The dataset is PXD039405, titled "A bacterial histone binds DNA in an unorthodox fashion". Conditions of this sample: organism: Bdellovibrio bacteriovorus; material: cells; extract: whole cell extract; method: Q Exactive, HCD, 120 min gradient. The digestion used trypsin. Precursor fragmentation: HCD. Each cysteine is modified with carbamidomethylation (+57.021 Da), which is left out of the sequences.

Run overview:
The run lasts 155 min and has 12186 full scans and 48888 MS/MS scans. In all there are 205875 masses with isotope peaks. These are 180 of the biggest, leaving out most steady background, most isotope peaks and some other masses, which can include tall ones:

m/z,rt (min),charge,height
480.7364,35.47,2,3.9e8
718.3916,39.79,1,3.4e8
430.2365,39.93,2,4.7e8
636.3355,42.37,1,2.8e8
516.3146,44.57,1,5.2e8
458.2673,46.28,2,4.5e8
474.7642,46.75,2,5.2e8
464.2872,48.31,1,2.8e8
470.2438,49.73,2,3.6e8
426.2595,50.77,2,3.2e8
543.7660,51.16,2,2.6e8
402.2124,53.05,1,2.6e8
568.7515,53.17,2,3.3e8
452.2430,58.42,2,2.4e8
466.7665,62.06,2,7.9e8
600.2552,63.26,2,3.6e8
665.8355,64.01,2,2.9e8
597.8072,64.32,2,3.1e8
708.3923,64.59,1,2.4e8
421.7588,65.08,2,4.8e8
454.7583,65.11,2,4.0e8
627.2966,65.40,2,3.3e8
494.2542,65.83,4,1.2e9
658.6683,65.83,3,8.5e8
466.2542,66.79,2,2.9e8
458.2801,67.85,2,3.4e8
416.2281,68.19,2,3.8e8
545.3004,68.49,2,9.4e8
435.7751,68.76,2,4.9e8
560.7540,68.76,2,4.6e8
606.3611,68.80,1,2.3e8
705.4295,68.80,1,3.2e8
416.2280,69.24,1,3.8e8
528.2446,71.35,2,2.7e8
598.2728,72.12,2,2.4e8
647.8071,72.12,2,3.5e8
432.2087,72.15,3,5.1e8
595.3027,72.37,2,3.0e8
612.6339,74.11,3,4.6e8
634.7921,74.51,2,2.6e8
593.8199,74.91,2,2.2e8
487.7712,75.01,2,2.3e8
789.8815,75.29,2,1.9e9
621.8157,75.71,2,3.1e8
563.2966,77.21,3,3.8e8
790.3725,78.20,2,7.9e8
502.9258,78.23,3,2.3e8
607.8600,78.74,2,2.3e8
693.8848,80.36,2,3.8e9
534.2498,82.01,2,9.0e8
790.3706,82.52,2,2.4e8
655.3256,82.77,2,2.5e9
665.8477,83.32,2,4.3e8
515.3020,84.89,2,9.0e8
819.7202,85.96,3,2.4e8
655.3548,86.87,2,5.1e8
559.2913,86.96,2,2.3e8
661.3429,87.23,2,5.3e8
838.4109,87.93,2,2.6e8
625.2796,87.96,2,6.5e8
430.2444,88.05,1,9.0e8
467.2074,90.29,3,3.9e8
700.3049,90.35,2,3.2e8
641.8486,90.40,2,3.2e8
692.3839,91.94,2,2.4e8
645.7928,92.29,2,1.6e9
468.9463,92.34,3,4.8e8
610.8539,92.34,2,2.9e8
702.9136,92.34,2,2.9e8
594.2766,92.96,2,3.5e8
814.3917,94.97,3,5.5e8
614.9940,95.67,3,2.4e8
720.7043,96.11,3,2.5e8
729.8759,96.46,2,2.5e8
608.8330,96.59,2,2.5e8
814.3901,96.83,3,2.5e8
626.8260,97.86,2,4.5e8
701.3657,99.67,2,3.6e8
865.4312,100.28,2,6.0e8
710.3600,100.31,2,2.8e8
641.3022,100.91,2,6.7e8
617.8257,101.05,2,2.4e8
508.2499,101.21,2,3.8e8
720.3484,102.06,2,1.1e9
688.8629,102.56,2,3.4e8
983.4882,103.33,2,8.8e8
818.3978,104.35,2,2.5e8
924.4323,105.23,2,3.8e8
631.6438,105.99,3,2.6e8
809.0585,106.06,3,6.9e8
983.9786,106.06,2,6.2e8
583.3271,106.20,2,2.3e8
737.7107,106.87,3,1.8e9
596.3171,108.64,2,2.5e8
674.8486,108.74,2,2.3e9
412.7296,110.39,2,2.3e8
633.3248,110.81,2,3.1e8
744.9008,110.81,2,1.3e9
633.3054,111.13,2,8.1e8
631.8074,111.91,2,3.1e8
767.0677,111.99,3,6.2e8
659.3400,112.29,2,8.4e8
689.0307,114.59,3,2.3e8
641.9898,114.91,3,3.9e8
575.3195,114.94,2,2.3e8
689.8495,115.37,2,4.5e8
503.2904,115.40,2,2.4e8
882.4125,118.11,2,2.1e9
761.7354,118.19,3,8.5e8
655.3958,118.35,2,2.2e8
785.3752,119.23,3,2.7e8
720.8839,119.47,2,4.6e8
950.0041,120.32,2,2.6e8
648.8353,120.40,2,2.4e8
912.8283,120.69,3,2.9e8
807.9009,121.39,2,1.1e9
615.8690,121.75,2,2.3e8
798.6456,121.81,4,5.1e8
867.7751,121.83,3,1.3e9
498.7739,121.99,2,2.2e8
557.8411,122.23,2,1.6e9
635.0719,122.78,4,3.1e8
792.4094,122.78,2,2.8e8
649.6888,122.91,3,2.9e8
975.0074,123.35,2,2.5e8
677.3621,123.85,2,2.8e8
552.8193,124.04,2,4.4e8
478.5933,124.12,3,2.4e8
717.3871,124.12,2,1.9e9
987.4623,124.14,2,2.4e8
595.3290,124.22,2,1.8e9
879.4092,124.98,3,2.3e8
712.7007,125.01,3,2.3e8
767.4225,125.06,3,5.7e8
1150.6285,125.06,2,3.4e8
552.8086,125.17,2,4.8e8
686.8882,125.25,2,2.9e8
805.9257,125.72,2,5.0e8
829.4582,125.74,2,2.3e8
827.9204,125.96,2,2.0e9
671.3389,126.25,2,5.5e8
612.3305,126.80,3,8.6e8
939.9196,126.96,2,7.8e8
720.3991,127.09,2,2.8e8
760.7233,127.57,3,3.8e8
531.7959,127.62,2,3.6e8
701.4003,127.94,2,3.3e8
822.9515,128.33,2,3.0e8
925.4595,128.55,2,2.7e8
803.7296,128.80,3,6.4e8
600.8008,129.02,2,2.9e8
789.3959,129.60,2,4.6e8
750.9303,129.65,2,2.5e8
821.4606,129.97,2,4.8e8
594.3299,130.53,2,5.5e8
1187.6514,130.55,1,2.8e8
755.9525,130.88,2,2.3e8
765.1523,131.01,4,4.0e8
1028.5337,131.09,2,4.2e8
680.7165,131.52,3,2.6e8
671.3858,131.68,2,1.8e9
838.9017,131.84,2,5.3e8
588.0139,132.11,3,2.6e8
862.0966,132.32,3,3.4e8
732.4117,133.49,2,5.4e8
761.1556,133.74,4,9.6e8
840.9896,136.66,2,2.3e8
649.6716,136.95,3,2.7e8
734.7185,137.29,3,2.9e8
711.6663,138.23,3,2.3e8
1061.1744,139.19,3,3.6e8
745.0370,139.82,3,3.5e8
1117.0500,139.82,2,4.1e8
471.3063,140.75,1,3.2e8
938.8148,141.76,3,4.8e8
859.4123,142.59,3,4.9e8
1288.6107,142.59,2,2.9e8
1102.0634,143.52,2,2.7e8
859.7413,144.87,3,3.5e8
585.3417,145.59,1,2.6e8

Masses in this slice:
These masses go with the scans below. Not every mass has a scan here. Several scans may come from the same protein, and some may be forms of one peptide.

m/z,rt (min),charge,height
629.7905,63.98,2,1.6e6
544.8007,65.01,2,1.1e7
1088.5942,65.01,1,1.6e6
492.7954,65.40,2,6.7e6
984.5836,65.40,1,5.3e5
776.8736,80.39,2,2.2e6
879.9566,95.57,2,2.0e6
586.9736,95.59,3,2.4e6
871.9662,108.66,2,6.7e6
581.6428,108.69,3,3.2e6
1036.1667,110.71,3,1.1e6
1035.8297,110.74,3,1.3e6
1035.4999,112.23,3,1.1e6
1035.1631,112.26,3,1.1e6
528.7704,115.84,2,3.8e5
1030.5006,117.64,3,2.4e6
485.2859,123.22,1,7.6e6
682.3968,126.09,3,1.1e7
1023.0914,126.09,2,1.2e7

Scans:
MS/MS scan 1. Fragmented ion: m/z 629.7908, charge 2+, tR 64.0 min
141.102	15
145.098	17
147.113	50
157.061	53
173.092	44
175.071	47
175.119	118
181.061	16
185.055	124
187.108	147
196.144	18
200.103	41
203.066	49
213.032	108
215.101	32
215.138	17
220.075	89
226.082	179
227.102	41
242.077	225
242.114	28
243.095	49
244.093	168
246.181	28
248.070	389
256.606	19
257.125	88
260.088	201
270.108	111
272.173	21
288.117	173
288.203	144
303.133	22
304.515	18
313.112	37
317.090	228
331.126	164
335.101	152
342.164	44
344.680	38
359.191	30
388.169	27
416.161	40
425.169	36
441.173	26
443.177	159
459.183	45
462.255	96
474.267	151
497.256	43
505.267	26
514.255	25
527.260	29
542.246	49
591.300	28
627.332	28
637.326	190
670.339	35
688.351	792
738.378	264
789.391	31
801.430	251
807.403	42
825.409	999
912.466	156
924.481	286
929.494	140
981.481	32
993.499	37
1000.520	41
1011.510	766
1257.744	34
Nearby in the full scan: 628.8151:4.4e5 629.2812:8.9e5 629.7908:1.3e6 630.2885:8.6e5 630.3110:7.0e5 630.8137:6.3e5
Peak assignments: y1 175.119, int. SV 187.108, a2 220.075, b2 248.070, y2 288.203, b3-H2O 317.090, b3 335.101, b4-H2O 416.161, y4 474.267, y9-H2O++ 497.256, y5 637.326, y6 738.378, y7-H2O 807.403, y7 825.409, y8 924.481, y9-H2O 993.499, y9 1011.510
Sequence: SCSVSTYGELR
Est. probability: 99%
Protein: Putative UVB-resistance protein (Bd2486, Q6MKB8)
Probable second peptide in the scan: DSGAQLPESEVK/2 at m/z 630.31, with y1 147.113, b2 203.066, y2 246.181, b3 260.088, b4 331.126, b5 459.183, y4 462.255, y5 591.300, y6 688.351, y7 801.430, y8 929.494

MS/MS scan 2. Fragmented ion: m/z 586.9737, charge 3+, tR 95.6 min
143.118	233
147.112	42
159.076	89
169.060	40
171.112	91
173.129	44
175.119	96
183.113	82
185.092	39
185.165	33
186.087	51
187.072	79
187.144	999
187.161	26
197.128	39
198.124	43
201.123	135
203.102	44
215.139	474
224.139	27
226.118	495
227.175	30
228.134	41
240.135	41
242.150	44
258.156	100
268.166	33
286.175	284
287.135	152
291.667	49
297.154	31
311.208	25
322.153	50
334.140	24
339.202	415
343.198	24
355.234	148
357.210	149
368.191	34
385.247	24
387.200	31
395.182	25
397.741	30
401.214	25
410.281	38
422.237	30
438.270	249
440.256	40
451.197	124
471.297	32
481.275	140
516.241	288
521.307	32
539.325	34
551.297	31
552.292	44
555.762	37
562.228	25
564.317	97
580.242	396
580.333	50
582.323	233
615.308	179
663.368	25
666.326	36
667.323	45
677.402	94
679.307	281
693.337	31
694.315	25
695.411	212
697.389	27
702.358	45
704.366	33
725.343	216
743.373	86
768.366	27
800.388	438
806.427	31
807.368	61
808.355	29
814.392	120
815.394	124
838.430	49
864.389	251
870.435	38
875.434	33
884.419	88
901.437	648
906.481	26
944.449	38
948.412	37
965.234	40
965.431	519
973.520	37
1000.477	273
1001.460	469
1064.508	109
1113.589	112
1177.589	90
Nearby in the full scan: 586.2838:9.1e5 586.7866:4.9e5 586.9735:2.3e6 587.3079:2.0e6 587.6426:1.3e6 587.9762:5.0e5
Peak assignments: int. TG 159.076, int. VT-CO 173.129, y1 175.119, int. VT-H2O 183.113, int. GQ 186.087, a2 187.144, b2-H2O 197.128, int. PQ-CO 198.124, int. VT 201.123, b2 215.139, int. PQ 226.118, int. QV 228.134, int. AAP 240.135, int. QL 242.150, y2-CH4SO 258.156, b3-H2O 268.166, b3 286.175, int. TGQ 287.135, int. APQ 297.154, y2 322.153, b4-H2O 339.202, b4 357.210, int. AAPQ 368.191, y3-CH4SO 387.200, y6-H2O++ 395.182, int. PQLV 438.270, y3 451.197, y4-CH4SO 516.241, y4-H2O 562.228, b6-H2O 564.317, y4 580.242, b6 582.323, y5-CH4SO 615.308, b7-H2O 677.402, y5 679.307, y12-NH3++ 693.337, b7 695.411, y6-CH4SO 743.373, y7-CH4SO 800.388, y6 807.368, y7 864.389, y8-CH4SO 901.437, y8-NH3 948.412, y8 965.431, y9 1064.508, y10-CH4SO 1113.589, y10 1177.589
Sequence: TLAAPQLVTGQVEEM(ox)R
Est. probability: 99%
Protein: Putative UVB-resistance protein (Bd2486, Q6MKB8)

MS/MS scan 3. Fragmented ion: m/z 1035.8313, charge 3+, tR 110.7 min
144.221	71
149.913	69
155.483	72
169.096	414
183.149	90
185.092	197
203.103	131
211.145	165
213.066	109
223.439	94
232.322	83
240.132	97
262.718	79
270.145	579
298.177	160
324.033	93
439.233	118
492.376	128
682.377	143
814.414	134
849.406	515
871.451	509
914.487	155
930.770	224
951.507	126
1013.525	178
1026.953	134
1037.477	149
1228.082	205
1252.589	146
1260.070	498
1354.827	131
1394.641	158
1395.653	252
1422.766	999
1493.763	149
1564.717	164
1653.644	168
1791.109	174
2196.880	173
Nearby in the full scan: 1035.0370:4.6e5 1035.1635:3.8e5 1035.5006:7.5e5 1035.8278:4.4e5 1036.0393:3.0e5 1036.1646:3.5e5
Peak assignments: b2-H2O 185.092, b2 203.103, int. PAT 270.145, b3-H2O 298.177, b7 682.377, y8 849.406, y10 1037.477, y25-CH4SO++ 1228.082, y25++ 1260.070, y28++ 1394.641
Sequence: TTIPATPLLSGVDSVSM(ox)GGHETSPGSCAVMK via the M+2 peak
Est. probability: 60%
Protein: Putative UVB-resistance protein (Bd2486, Q6MKB8), if the peptide is right

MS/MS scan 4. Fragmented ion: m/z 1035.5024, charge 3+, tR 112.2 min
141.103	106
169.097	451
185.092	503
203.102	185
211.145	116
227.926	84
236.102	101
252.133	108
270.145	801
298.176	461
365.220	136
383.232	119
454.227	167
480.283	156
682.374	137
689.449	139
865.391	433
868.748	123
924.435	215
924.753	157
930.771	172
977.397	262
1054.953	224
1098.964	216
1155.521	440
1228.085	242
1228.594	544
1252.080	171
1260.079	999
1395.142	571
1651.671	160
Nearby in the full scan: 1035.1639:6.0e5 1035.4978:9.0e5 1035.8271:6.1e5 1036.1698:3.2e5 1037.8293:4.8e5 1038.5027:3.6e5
Peak assignments: b2-H2O 185.092, b2 203.102, int. PAT-H2O 252.133, int. PAT 270.145, b3-H2O 298.176, int. PATPL 480.283, b7 682.374, y8 865.391, y21++ 1054.953, y25-CH4SO++ 1228.085, y25-CH4SO++ 13C 1228.594, y25++ 1260.079, y16 1651.671
Sequence: TTIPATPLLSGVDSVSMGGHETSPGSCAVM(ox)K via the M+1 peak
Est. probability: 55%
Protein: Putative UVB-resistance protein (Bd2486, Q6MKB8), if the peptide is right

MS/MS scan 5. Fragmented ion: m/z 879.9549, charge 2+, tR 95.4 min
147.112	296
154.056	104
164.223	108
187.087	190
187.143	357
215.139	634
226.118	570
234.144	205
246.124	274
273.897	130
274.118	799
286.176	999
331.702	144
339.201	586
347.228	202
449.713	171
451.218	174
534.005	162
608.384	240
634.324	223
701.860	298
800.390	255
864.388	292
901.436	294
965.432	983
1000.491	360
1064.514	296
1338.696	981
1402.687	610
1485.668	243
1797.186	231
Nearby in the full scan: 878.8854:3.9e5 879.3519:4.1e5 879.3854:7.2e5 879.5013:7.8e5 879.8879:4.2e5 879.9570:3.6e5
Same neutral mass as scan 2, at another charge and at about the same time. Shared peaks include scan 2's b2, b3, y7, y8 and y9.
Peak assignments: a2 187.143, b2 215.139, int. PQ 226.118, b3 286.176, b4-H2O 339.201, y12++ 701.860, y7-CH4SO 800.390, y7 864.388, y8-CH4SO 901.436, y8 965.432, y9 1064.514, y12-CH4SO 1338.696, y12 1402.687
Sequence: TLAAPQLVTGQVEEM(ox)R
Est. probability: 90%
Protein: Putative UVB-resistance protein (Bd2486, Q6MKB8)

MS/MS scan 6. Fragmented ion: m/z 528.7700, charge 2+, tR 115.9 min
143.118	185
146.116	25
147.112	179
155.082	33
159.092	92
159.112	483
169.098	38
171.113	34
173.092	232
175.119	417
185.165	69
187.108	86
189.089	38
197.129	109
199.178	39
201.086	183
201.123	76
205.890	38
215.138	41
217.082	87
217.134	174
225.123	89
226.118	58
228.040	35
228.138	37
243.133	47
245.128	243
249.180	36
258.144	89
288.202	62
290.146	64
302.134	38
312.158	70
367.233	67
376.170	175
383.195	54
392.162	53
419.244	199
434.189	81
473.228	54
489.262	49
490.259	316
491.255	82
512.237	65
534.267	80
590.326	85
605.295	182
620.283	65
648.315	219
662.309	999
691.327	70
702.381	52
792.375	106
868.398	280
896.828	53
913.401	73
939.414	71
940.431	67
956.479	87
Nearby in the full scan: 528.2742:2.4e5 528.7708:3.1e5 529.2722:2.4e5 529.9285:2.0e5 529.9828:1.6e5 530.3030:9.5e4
Peak assignments: y1 175.119, a2 197.129, b2 225.123, y2 290.146, y4 490.259, y6 662.309
Sequence: (pyro)-QLGLGDTVDR
Est. probability: 99%
Protein: Putative UVB-resistance protein (Bd2486, Q6MKB8)

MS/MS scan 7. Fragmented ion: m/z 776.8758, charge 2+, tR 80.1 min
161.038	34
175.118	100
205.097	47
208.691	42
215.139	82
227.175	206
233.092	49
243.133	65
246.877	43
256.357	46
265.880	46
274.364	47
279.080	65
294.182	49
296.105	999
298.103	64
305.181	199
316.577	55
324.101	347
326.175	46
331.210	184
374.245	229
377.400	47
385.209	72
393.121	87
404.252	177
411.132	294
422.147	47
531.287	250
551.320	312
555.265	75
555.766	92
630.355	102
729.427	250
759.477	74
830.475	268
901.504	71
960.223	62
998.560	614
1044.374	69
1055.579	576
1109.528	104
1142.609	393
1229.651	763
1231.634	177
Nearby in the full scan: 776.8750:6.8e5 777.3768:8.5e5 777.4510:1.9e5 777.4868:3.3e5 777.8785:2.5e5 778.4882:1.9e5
Peak assignments: y1 175.118, a2 296.105, b2 324.101, y3 331.210, b3-H2O 393.121, b3 411.132, y5 531.287, y6 630.355, y7 729.427, y8 830.475, y9 901.504, y10 998.560, y11 1055.579, y12 1142.609, y13 1229.651
Sequence: CYSSGPATVVAEGVR
Est. probability: 99%
Protein: Putative UVB-resistance protein (Bd2486, Q6MKB8)

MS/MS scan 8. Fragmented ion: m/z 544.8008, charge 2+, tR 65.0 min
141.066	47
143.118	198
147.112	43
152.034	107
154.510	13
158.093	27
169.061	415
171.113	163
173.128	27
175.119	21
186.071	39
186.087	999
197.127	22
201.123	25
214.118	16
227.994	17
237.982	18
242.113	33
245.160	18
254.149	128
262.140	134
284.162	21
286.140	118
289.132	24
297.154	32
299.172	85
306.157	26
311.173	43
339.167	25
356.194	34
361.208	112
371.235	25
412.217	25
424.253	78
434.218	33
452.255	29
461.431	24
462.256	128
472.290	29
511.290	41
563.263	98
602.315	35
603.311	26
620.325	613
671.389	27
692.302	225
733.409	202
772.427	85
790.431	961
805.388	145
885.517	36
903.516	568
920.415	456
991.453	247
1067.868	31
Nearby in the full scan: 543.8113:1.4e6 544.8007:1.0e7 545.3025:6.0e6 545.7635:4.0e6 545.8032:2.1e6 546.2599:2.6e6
Peak assignments: y1 147.112, a2 158.093, b2-NH3 169.061, int. TV-CO 173.128, b2 186.087, int. TV 201.123, y2 262.140, b3 299.172, b4-NH3 339.167, b4 356.194, y3 361.208, y4 462.256, y6-H2O 602.315, y6 620.325, y7 733.409, y8-H2O 772.427, y8 790.431, y9 903.516
Sequence: GQLGIGTTVDK
Est. probability: 99%
Protein: Putative UVB-resistance protein (Bd2486, Q6MKB8)
Probable second peptide in the scan: VADLEEQMR/2 at m/z 545.77, with b2 171.113, y1 175.119, b3 286.140, y2 306.157, y3 434.218, y4 563.263, y5 692.302, y6 805.388, y7 920.415, y8 991.453

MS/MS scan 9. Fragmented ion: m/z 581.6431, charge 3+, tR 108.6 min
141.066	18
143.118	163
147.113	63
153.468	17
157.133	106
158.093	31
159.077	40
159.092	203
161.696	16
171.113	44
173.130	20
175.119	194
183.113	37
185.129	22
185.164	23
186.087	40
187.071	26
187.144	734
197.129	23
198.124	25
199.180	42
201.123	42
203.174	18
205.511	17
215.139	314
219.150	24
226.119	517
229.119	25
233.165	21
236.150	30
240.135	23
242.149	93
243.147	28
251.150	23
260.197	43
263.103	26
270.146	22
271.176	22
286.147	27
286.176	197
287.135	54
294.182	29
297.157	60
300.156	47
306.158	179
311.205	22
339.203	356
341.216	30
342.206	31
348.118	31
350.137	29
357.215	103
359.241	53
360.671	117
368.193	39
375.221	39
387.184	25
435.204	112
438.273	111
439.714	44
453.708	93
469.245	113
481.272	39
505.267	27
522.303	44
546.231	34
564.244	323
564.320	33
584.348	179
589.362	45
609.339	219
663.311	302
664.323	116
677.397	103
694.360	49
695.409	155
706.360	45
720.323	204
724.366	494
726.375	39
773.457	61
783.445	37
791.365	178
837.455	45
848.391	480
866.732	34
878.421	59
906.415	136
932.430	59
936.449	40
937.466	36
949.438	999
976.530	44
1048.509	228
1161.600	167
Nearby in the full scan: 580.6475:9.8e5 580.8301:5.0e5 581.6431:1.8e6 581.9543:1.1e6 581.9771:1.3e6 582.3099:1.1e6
Against scan 5, the neutral mass is about 15.99 Da lighter. Shared peaks include that scan's b2 and b3. Moved by the same mass: that scan's y7 to 848.391, y8 to 949.438, y9 to 1048.509.
Peak assignments: int. TG-H2O 141.066, int. LA-CO 157.133, y1-NH3 158.093, int. TG 159.077, y1 175.119, int. VT-H2O 183.113, int. LA 185.129, int. GQ 186.087, a2 187.144, b2-H2O 197.129, int. PQ-CO 198.124, int. VT 201.123, b2 215.139, int. PQ 226.119, int. VE 229.119, int. AAP 240.135, int. QL 242.149, b3 286.176, int. TGQ 287.135, int. APQ 297.157, y2 306.158, b4-H2O 339.203, int. QLV 341.216, b4 357.215, int. AAPQ 368.193, y6-H2O++ 387.184, y3 435.204, int. PQLV 438.273, y4-H2O 546.231, y4 564.244, b6-H2O 564.320, y5 663.311, b7-H2O 677.397, b7 695.409, y6 791.365, y7 848.391, y8 949.438, y9 1048.509, y10 1161.600
Sequence: TLAAPQLVTGQVEEMR
Est. probability: 99%
Protein: Putative UVB-resistance protein (Bd2486, Q6MKB8)

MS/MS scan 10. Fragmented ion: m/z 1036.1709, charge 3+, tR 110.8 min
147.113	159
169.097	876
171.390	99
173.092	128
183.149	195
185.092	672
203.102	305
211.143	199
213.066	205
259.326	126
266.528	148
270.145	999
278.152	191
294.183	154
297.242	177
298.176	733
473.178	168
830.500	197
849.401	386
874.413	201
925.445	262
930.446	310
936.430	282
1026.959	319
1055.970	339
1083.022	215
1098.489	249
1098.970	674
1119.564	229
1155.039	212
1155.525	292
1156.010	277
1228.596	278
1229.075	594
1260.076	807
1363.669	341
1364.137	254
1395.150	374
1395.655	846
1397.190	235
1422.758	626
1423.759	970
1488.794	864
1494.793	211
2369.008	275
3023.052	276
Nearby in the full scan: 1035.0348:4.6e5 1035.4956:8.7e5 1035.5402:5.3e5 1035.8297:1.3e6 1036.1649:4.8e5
Peak assignments: y1 147.113, b2-H2O 185.092, b2 203.102, int. PAT 270.145, y2 278.152, b3-H2O 298.176, y8 849.401, y9 936.430, y22++ 1098.489, y25++ 1260.076, b28++ 1364.137
Sequence: TTIPATPLLSGVDSVSM(ox)GGHETSPGSCAVMK via the M+3 peak
Est. probability: 90%
Protein: Putative UVB-resistance protein (Bd2486, Q6MKB8)

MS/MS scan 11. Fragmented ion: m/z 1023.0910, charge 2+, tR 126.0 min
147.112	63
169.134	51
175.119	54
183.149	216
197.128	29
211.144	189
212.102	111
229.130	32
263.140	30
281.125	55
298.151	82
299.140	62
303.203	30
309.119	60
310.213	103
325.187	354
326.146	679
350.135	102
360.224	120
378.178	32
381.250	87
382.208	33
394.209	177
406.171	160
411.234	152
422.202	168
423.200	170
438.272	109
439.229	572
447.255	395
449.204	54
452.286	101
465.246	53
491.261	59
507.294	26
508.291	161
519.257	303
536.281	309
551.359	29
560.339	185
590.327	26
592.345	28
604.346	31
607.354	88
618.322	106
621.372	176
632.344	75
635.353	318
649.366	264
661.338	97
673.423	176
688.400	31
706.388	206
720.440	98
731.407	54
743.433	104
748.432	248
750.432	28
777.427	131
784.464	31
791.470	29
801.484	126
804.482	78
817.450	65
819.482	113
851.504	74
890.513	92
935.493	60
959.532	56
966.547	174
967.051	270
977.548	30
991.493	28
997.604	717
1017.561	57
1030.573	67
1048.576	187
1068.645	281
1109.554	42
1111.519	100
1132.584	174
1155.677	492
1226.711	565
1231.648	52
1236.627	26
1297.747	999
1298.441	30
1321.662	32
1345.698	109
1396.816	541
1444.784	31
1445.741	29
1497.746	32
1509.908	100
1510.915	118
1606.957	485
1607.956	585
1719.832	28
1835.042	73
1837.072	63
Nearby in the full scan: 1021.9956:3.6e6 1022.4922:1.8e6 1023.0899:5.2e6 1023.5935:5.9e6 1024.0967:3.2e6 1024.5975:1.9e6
Peak assignments: y1 147.112, int. PV-CO 169.134, a2 183.149, int. PV 197.128, b2 211.144, int. NP 212.102, y3 303.203, int. PIV 310.213, b4 325.187, int. PGGN 326.146, y4 360.224, int. PIVA 381.250, int. GNPI 382.208, a5 411.234, b5-NH3 422.202, int. PGGNP 423.200, int. PVQL 438.272, b5 439.229, y5 447.255, int. PIVAA 452.286, a6 508.291, b6-NH3 519.257, b6 536.281, int. PVQLI 551.359, y6 560.339, a7 621.372, b7-NH3 632.344, b7 649.366, y7 673.423, a8 720.440, b8-NH3 731.407, b8 748.432, y8-NH3 784.464, y8 801.484, b9 819.482, b10 890.513, b11-H2O 959.532, y21++ 966.547, y21++ 13C 967.051, b11 977.548, y10 997.604, b12-H2O 1030.573, b12 1048.576, y11 1068.645, y12 1155.677, y13 1226.711, y14 1297.747, y15 1396.816, y16 1509.908, y16 13C 1510.915, y17 1606.957, y17 13C 1607.956, y20 1835.042
Sequence: IPGGNPIVAASAPVQLISGGVK
Est. probability: 99%
Protein: Putative UVB-resistance protein (Bd2486, Q6MKB8)

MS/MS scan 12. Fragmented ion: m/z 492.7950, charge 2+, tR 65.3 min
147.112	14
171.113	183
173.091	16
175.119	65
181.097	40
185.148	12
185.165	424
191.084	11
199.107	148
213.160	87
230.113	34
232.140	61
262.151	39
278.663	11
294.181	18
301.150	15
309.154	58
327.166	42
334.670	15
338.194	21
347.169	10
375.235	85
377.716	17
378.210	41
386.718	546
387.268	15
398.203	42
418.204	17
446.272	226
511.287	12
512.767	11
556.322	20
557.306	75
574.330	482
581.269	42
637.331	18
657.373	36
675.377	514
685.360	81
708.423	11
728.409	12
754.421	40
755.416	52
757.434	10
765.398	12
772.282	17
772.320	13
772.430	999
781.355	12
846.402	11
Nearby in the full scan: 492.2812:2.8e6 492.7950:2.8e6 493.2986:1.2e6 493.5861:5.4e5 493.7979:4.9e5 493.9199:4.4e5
Peak assignments: int. PT-CO 171.113, y1 175.119, int. PT-H2O 181.097, a2 185.165, int. PT 199.107, b2 213.160, int. TQ 230.113, y2 262.151, y5-H2O++ 278.663, int. TQA 301.150, int. PTQ-H2O 309.154, int. PTQ 327.166, y6++ 338.194, y3 375.235, y7-H2O++ 377.716, y7-NH3++ 378.210, y7++ 386.718, int. PTQA 398.203, y4 446.272, int. PTQAL 511.287, y5-H2O 556.322, y5-NH3 557.306, y5 574.330, y6-H2O 657.373, y6 675.377, y7-H2O 754.421, y7 772.430
Sequence: LVPTQALSR
Est. probability: 99%
Protein: Putative UVB-resistance protein (Bd2486, Q6MKB8)

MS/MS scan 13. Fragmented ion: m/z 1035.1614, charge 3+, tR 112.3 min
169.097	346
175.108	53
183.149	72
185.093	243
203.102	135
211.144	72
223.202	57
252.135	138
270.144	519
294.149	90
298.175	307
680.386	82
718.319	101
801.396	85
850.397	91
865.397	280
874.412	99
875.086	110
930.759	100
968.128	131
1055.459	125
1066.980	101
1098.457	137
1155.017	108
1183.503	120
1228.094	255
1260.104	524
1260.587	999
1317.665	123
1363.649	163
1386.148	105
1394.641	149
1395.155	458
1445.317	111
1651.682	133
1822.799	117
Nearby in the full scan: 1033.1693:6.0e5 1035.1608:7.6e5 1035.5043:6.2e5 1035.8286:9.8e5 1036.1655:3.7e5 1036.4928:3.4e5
Peak assignments: a2 175.108, b2-H2O 185.093, b2 203.102, int. PAT-H2O 252.135, int. PAT 270.144, y2 294.149, b3-H2O 298.175, y8-CH4SO 801.396, y8 865.397, y22++ 1098.457, y23++ 1155.017, y25++ 1260.104, y28-NH3++ 1386.148, y28++ 1394.641, y16 1651.682
Sequence: TTIPATPLLSGVDSVSMGGHETSPGSCAVM(ox)K
Est. probability: 90%
Protein: Putative UVB-resistance protein (Bd2486, Q6MKB8)

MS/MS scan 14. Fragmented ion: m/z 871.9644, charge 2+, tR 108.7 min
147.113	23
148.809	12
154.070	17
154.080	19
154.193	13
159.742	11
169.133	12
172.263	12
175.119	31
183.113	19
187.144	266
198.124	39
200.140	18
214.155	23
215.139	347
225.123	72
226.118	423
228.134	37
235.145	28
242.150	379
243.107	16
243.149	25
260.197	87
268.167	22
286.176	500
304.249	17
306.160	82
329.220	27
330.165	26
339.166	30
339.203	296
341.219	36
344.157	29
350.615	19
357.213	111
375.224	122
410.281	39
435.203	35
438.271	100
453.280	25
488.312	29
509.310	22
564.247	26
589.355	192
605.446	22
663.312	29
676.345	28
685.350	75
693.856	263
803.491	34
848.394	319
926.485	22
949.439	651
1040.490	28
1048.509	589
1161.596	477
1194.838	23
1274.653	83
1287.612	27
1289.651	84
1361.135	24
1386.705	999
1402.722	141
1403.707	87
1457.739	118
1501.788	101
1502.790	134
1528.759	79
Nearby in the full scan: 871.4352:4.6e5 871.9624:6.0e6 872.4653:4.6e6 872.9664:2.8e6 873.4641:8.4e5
The same neutral mass as scan 9, at another charge and at about the same time. Recurring here: that scan's y2, y3, y4, y5, y7, y8, y9 and y10.
Peak assignments: y1 175.119, a2 187.144, int. PQ-CO 198.124, int. QV-CO 200.140, int. QL-CO 214.155, b2 215.139, int. PQ 226.118, int. QV 228.134, int. QL 242.150, b3-H2O 268.167, b3 286.176, y2 306.160, a4 329.220, b4-H2O 339.203, int. QLV 341.219, b4 357.213, y3 435.203, int. PQLV 438.271, y4 564.247, y5 663.312, y12++ 693.856, y7 848.394, y8 949.439, y9 1048.509, y10 1161.596, y11 1289.651, y12 1386.705, y13 1457.739
Sequence: TLAAPQLVTGQVEEMR
Est. probability: 90%
Protein: Putative UVB-resistance protein (Bd2486, Q6MKB8)

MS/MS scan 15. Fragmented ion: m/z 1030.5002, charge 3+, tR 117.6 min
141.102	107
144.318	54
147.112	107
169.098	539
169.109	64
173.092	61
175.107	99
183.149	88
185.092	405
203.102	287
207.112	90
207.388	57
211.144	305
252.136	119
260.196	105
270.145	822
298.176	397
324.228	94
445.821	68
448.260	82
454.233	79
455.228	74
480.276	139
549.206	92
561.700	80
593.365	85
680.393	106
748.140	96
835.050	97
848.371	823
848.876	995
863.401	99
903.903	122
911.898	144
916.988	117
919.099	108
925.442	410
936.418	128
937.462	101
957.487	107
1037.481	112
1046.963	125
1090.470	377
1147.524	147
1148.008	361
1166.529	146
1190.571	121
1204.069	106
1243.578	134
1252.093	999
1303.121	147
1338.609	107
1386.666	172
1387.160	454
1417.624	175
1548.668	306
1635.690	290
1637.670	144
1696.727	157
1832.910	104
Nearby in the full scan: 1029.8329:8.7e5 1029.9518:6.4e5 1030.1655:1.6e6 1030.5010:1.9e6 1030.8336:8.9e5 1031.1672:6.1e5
Peak assignments: y1 147.112, a2 175.107, b2-H2O 185.092, b2 203.102, int. PAT-H2O 252.136, int. PAT 270.145, b3-H2O 298.176, int. PLL 324.228, y4 448.260, int. PATPLL 593.365, y9 936.418, y10 1037.481, y21++ 1046.963, y22++ 1090.470, y11 1166.529, y25-NH3++ 1243.578, y25++ 1252.093, y28++ 1386.666, y28++ 13C 1387.160, y14 1417.624, y15 1548.668, y16 1635.690
Sequence: TTIPATPLLSGVDSVSMGGHETSPGSCAVMK via the M+2 peak
Est. probability: 90%
Protein: Putative UVB-resistance protein (Bd2486, Q6MKB8)

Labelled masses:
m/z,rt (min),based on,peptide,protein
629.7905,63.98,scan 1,SCSVSTYGELR,Putative UVB-resistance protein (Q6MKB8)
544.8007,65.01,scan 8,GQLGIGTTVDK,Putative UVB-resistance protein (Q6MKB8)
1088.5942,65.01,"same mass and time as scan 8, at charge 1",GQLGIGTTVDK,Putative UVB-resistance protein (Q6MKB8)
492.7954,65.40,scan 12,LVPTQALSR,Putative UVB-resistance protein (Q6MKB8)
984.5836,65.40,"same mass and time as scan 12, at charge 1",LVPTQALSR,Putative UVB-resistance protein (Q6MKB8)
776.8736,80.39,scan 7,CYSSGPATVVAEGVR,Putative UVB-resistance protein (Q6MKB8)
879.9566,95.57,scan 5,TLAAPQLVTGQVEEM(ox)R,Putative UVB-resistance protein (Q6MKB8)
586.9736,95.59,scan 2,TLAAPQLVTGQVEEM(ox)R,Putative UVB-resistance protein (Q6MKB8)
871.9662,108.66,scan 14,TLAAPQLVTGQVEEMR,Putative UVB-resistance protein (Q6MKB8)
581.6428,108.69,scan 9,TLAAPQLVTGQVEEMR,Putative UVB-resistance protein (Q6MKB8)
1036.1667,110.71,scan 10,TTIPATPLLSGVDSVSM(ox)GGHETSPGSCAVMK via the M+3 peak,Putative UVB-resistance protein (Q6MKB8)
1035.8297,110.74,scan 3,TTIPATPLLSGVDSVSM(ox)GGHETSPGSCAVMK via the M+2 peak (uncertain),"Putative UVB-resistance protein (Q6MKB8), if the peptide is right"
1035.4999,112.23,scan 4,TTIPATPLLSGVDSVSMGGHETSPGSCAVM(ox)K via the M+1 peak (uncertain),"Putative UVB-resistance protein (Q6MKB8), if the peptide is right"
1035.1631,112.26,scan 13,TTIPATPLLSGVDSVSMGGHETSPGSCAVM(ox)K,Putative UVB-resistance protein (Q6MKB8)
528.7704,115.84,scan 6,(pyro)-QLGLGDTVDR,Putative UVB-resistance protein (Q6MKB8)
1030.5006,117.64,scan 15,TTIPATPLLSGVDSVSMGGHETSPGSCAVMK via the M+2 peak,Putative UVB-resistance protein (Q6MKB8)
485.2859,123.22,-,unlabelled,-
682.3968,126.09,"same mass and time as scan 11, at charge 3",IPGGNPIVAASAPVQLISGGVK,Putative UVB-resistance protein (Q6MKB8)
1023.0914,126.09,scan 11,IPGGNPIVAASAPVQLISGGVK,Putative UVB-resistance protein (Q6MKB8)

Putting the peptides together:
- Scans 1, 2, 5, 6, 7, 8, 9, 10, 11, 12, 13, 14 and 15: 8 peptides of Putative UVB-resistance protein (Bd2486, Q6MKB8). These scans cover residues 558-573, 707-728, 823-831, 843-853, 962-1002 and 1059-1084 of its 1128 residues. Scans 3 and 4 may belong here too.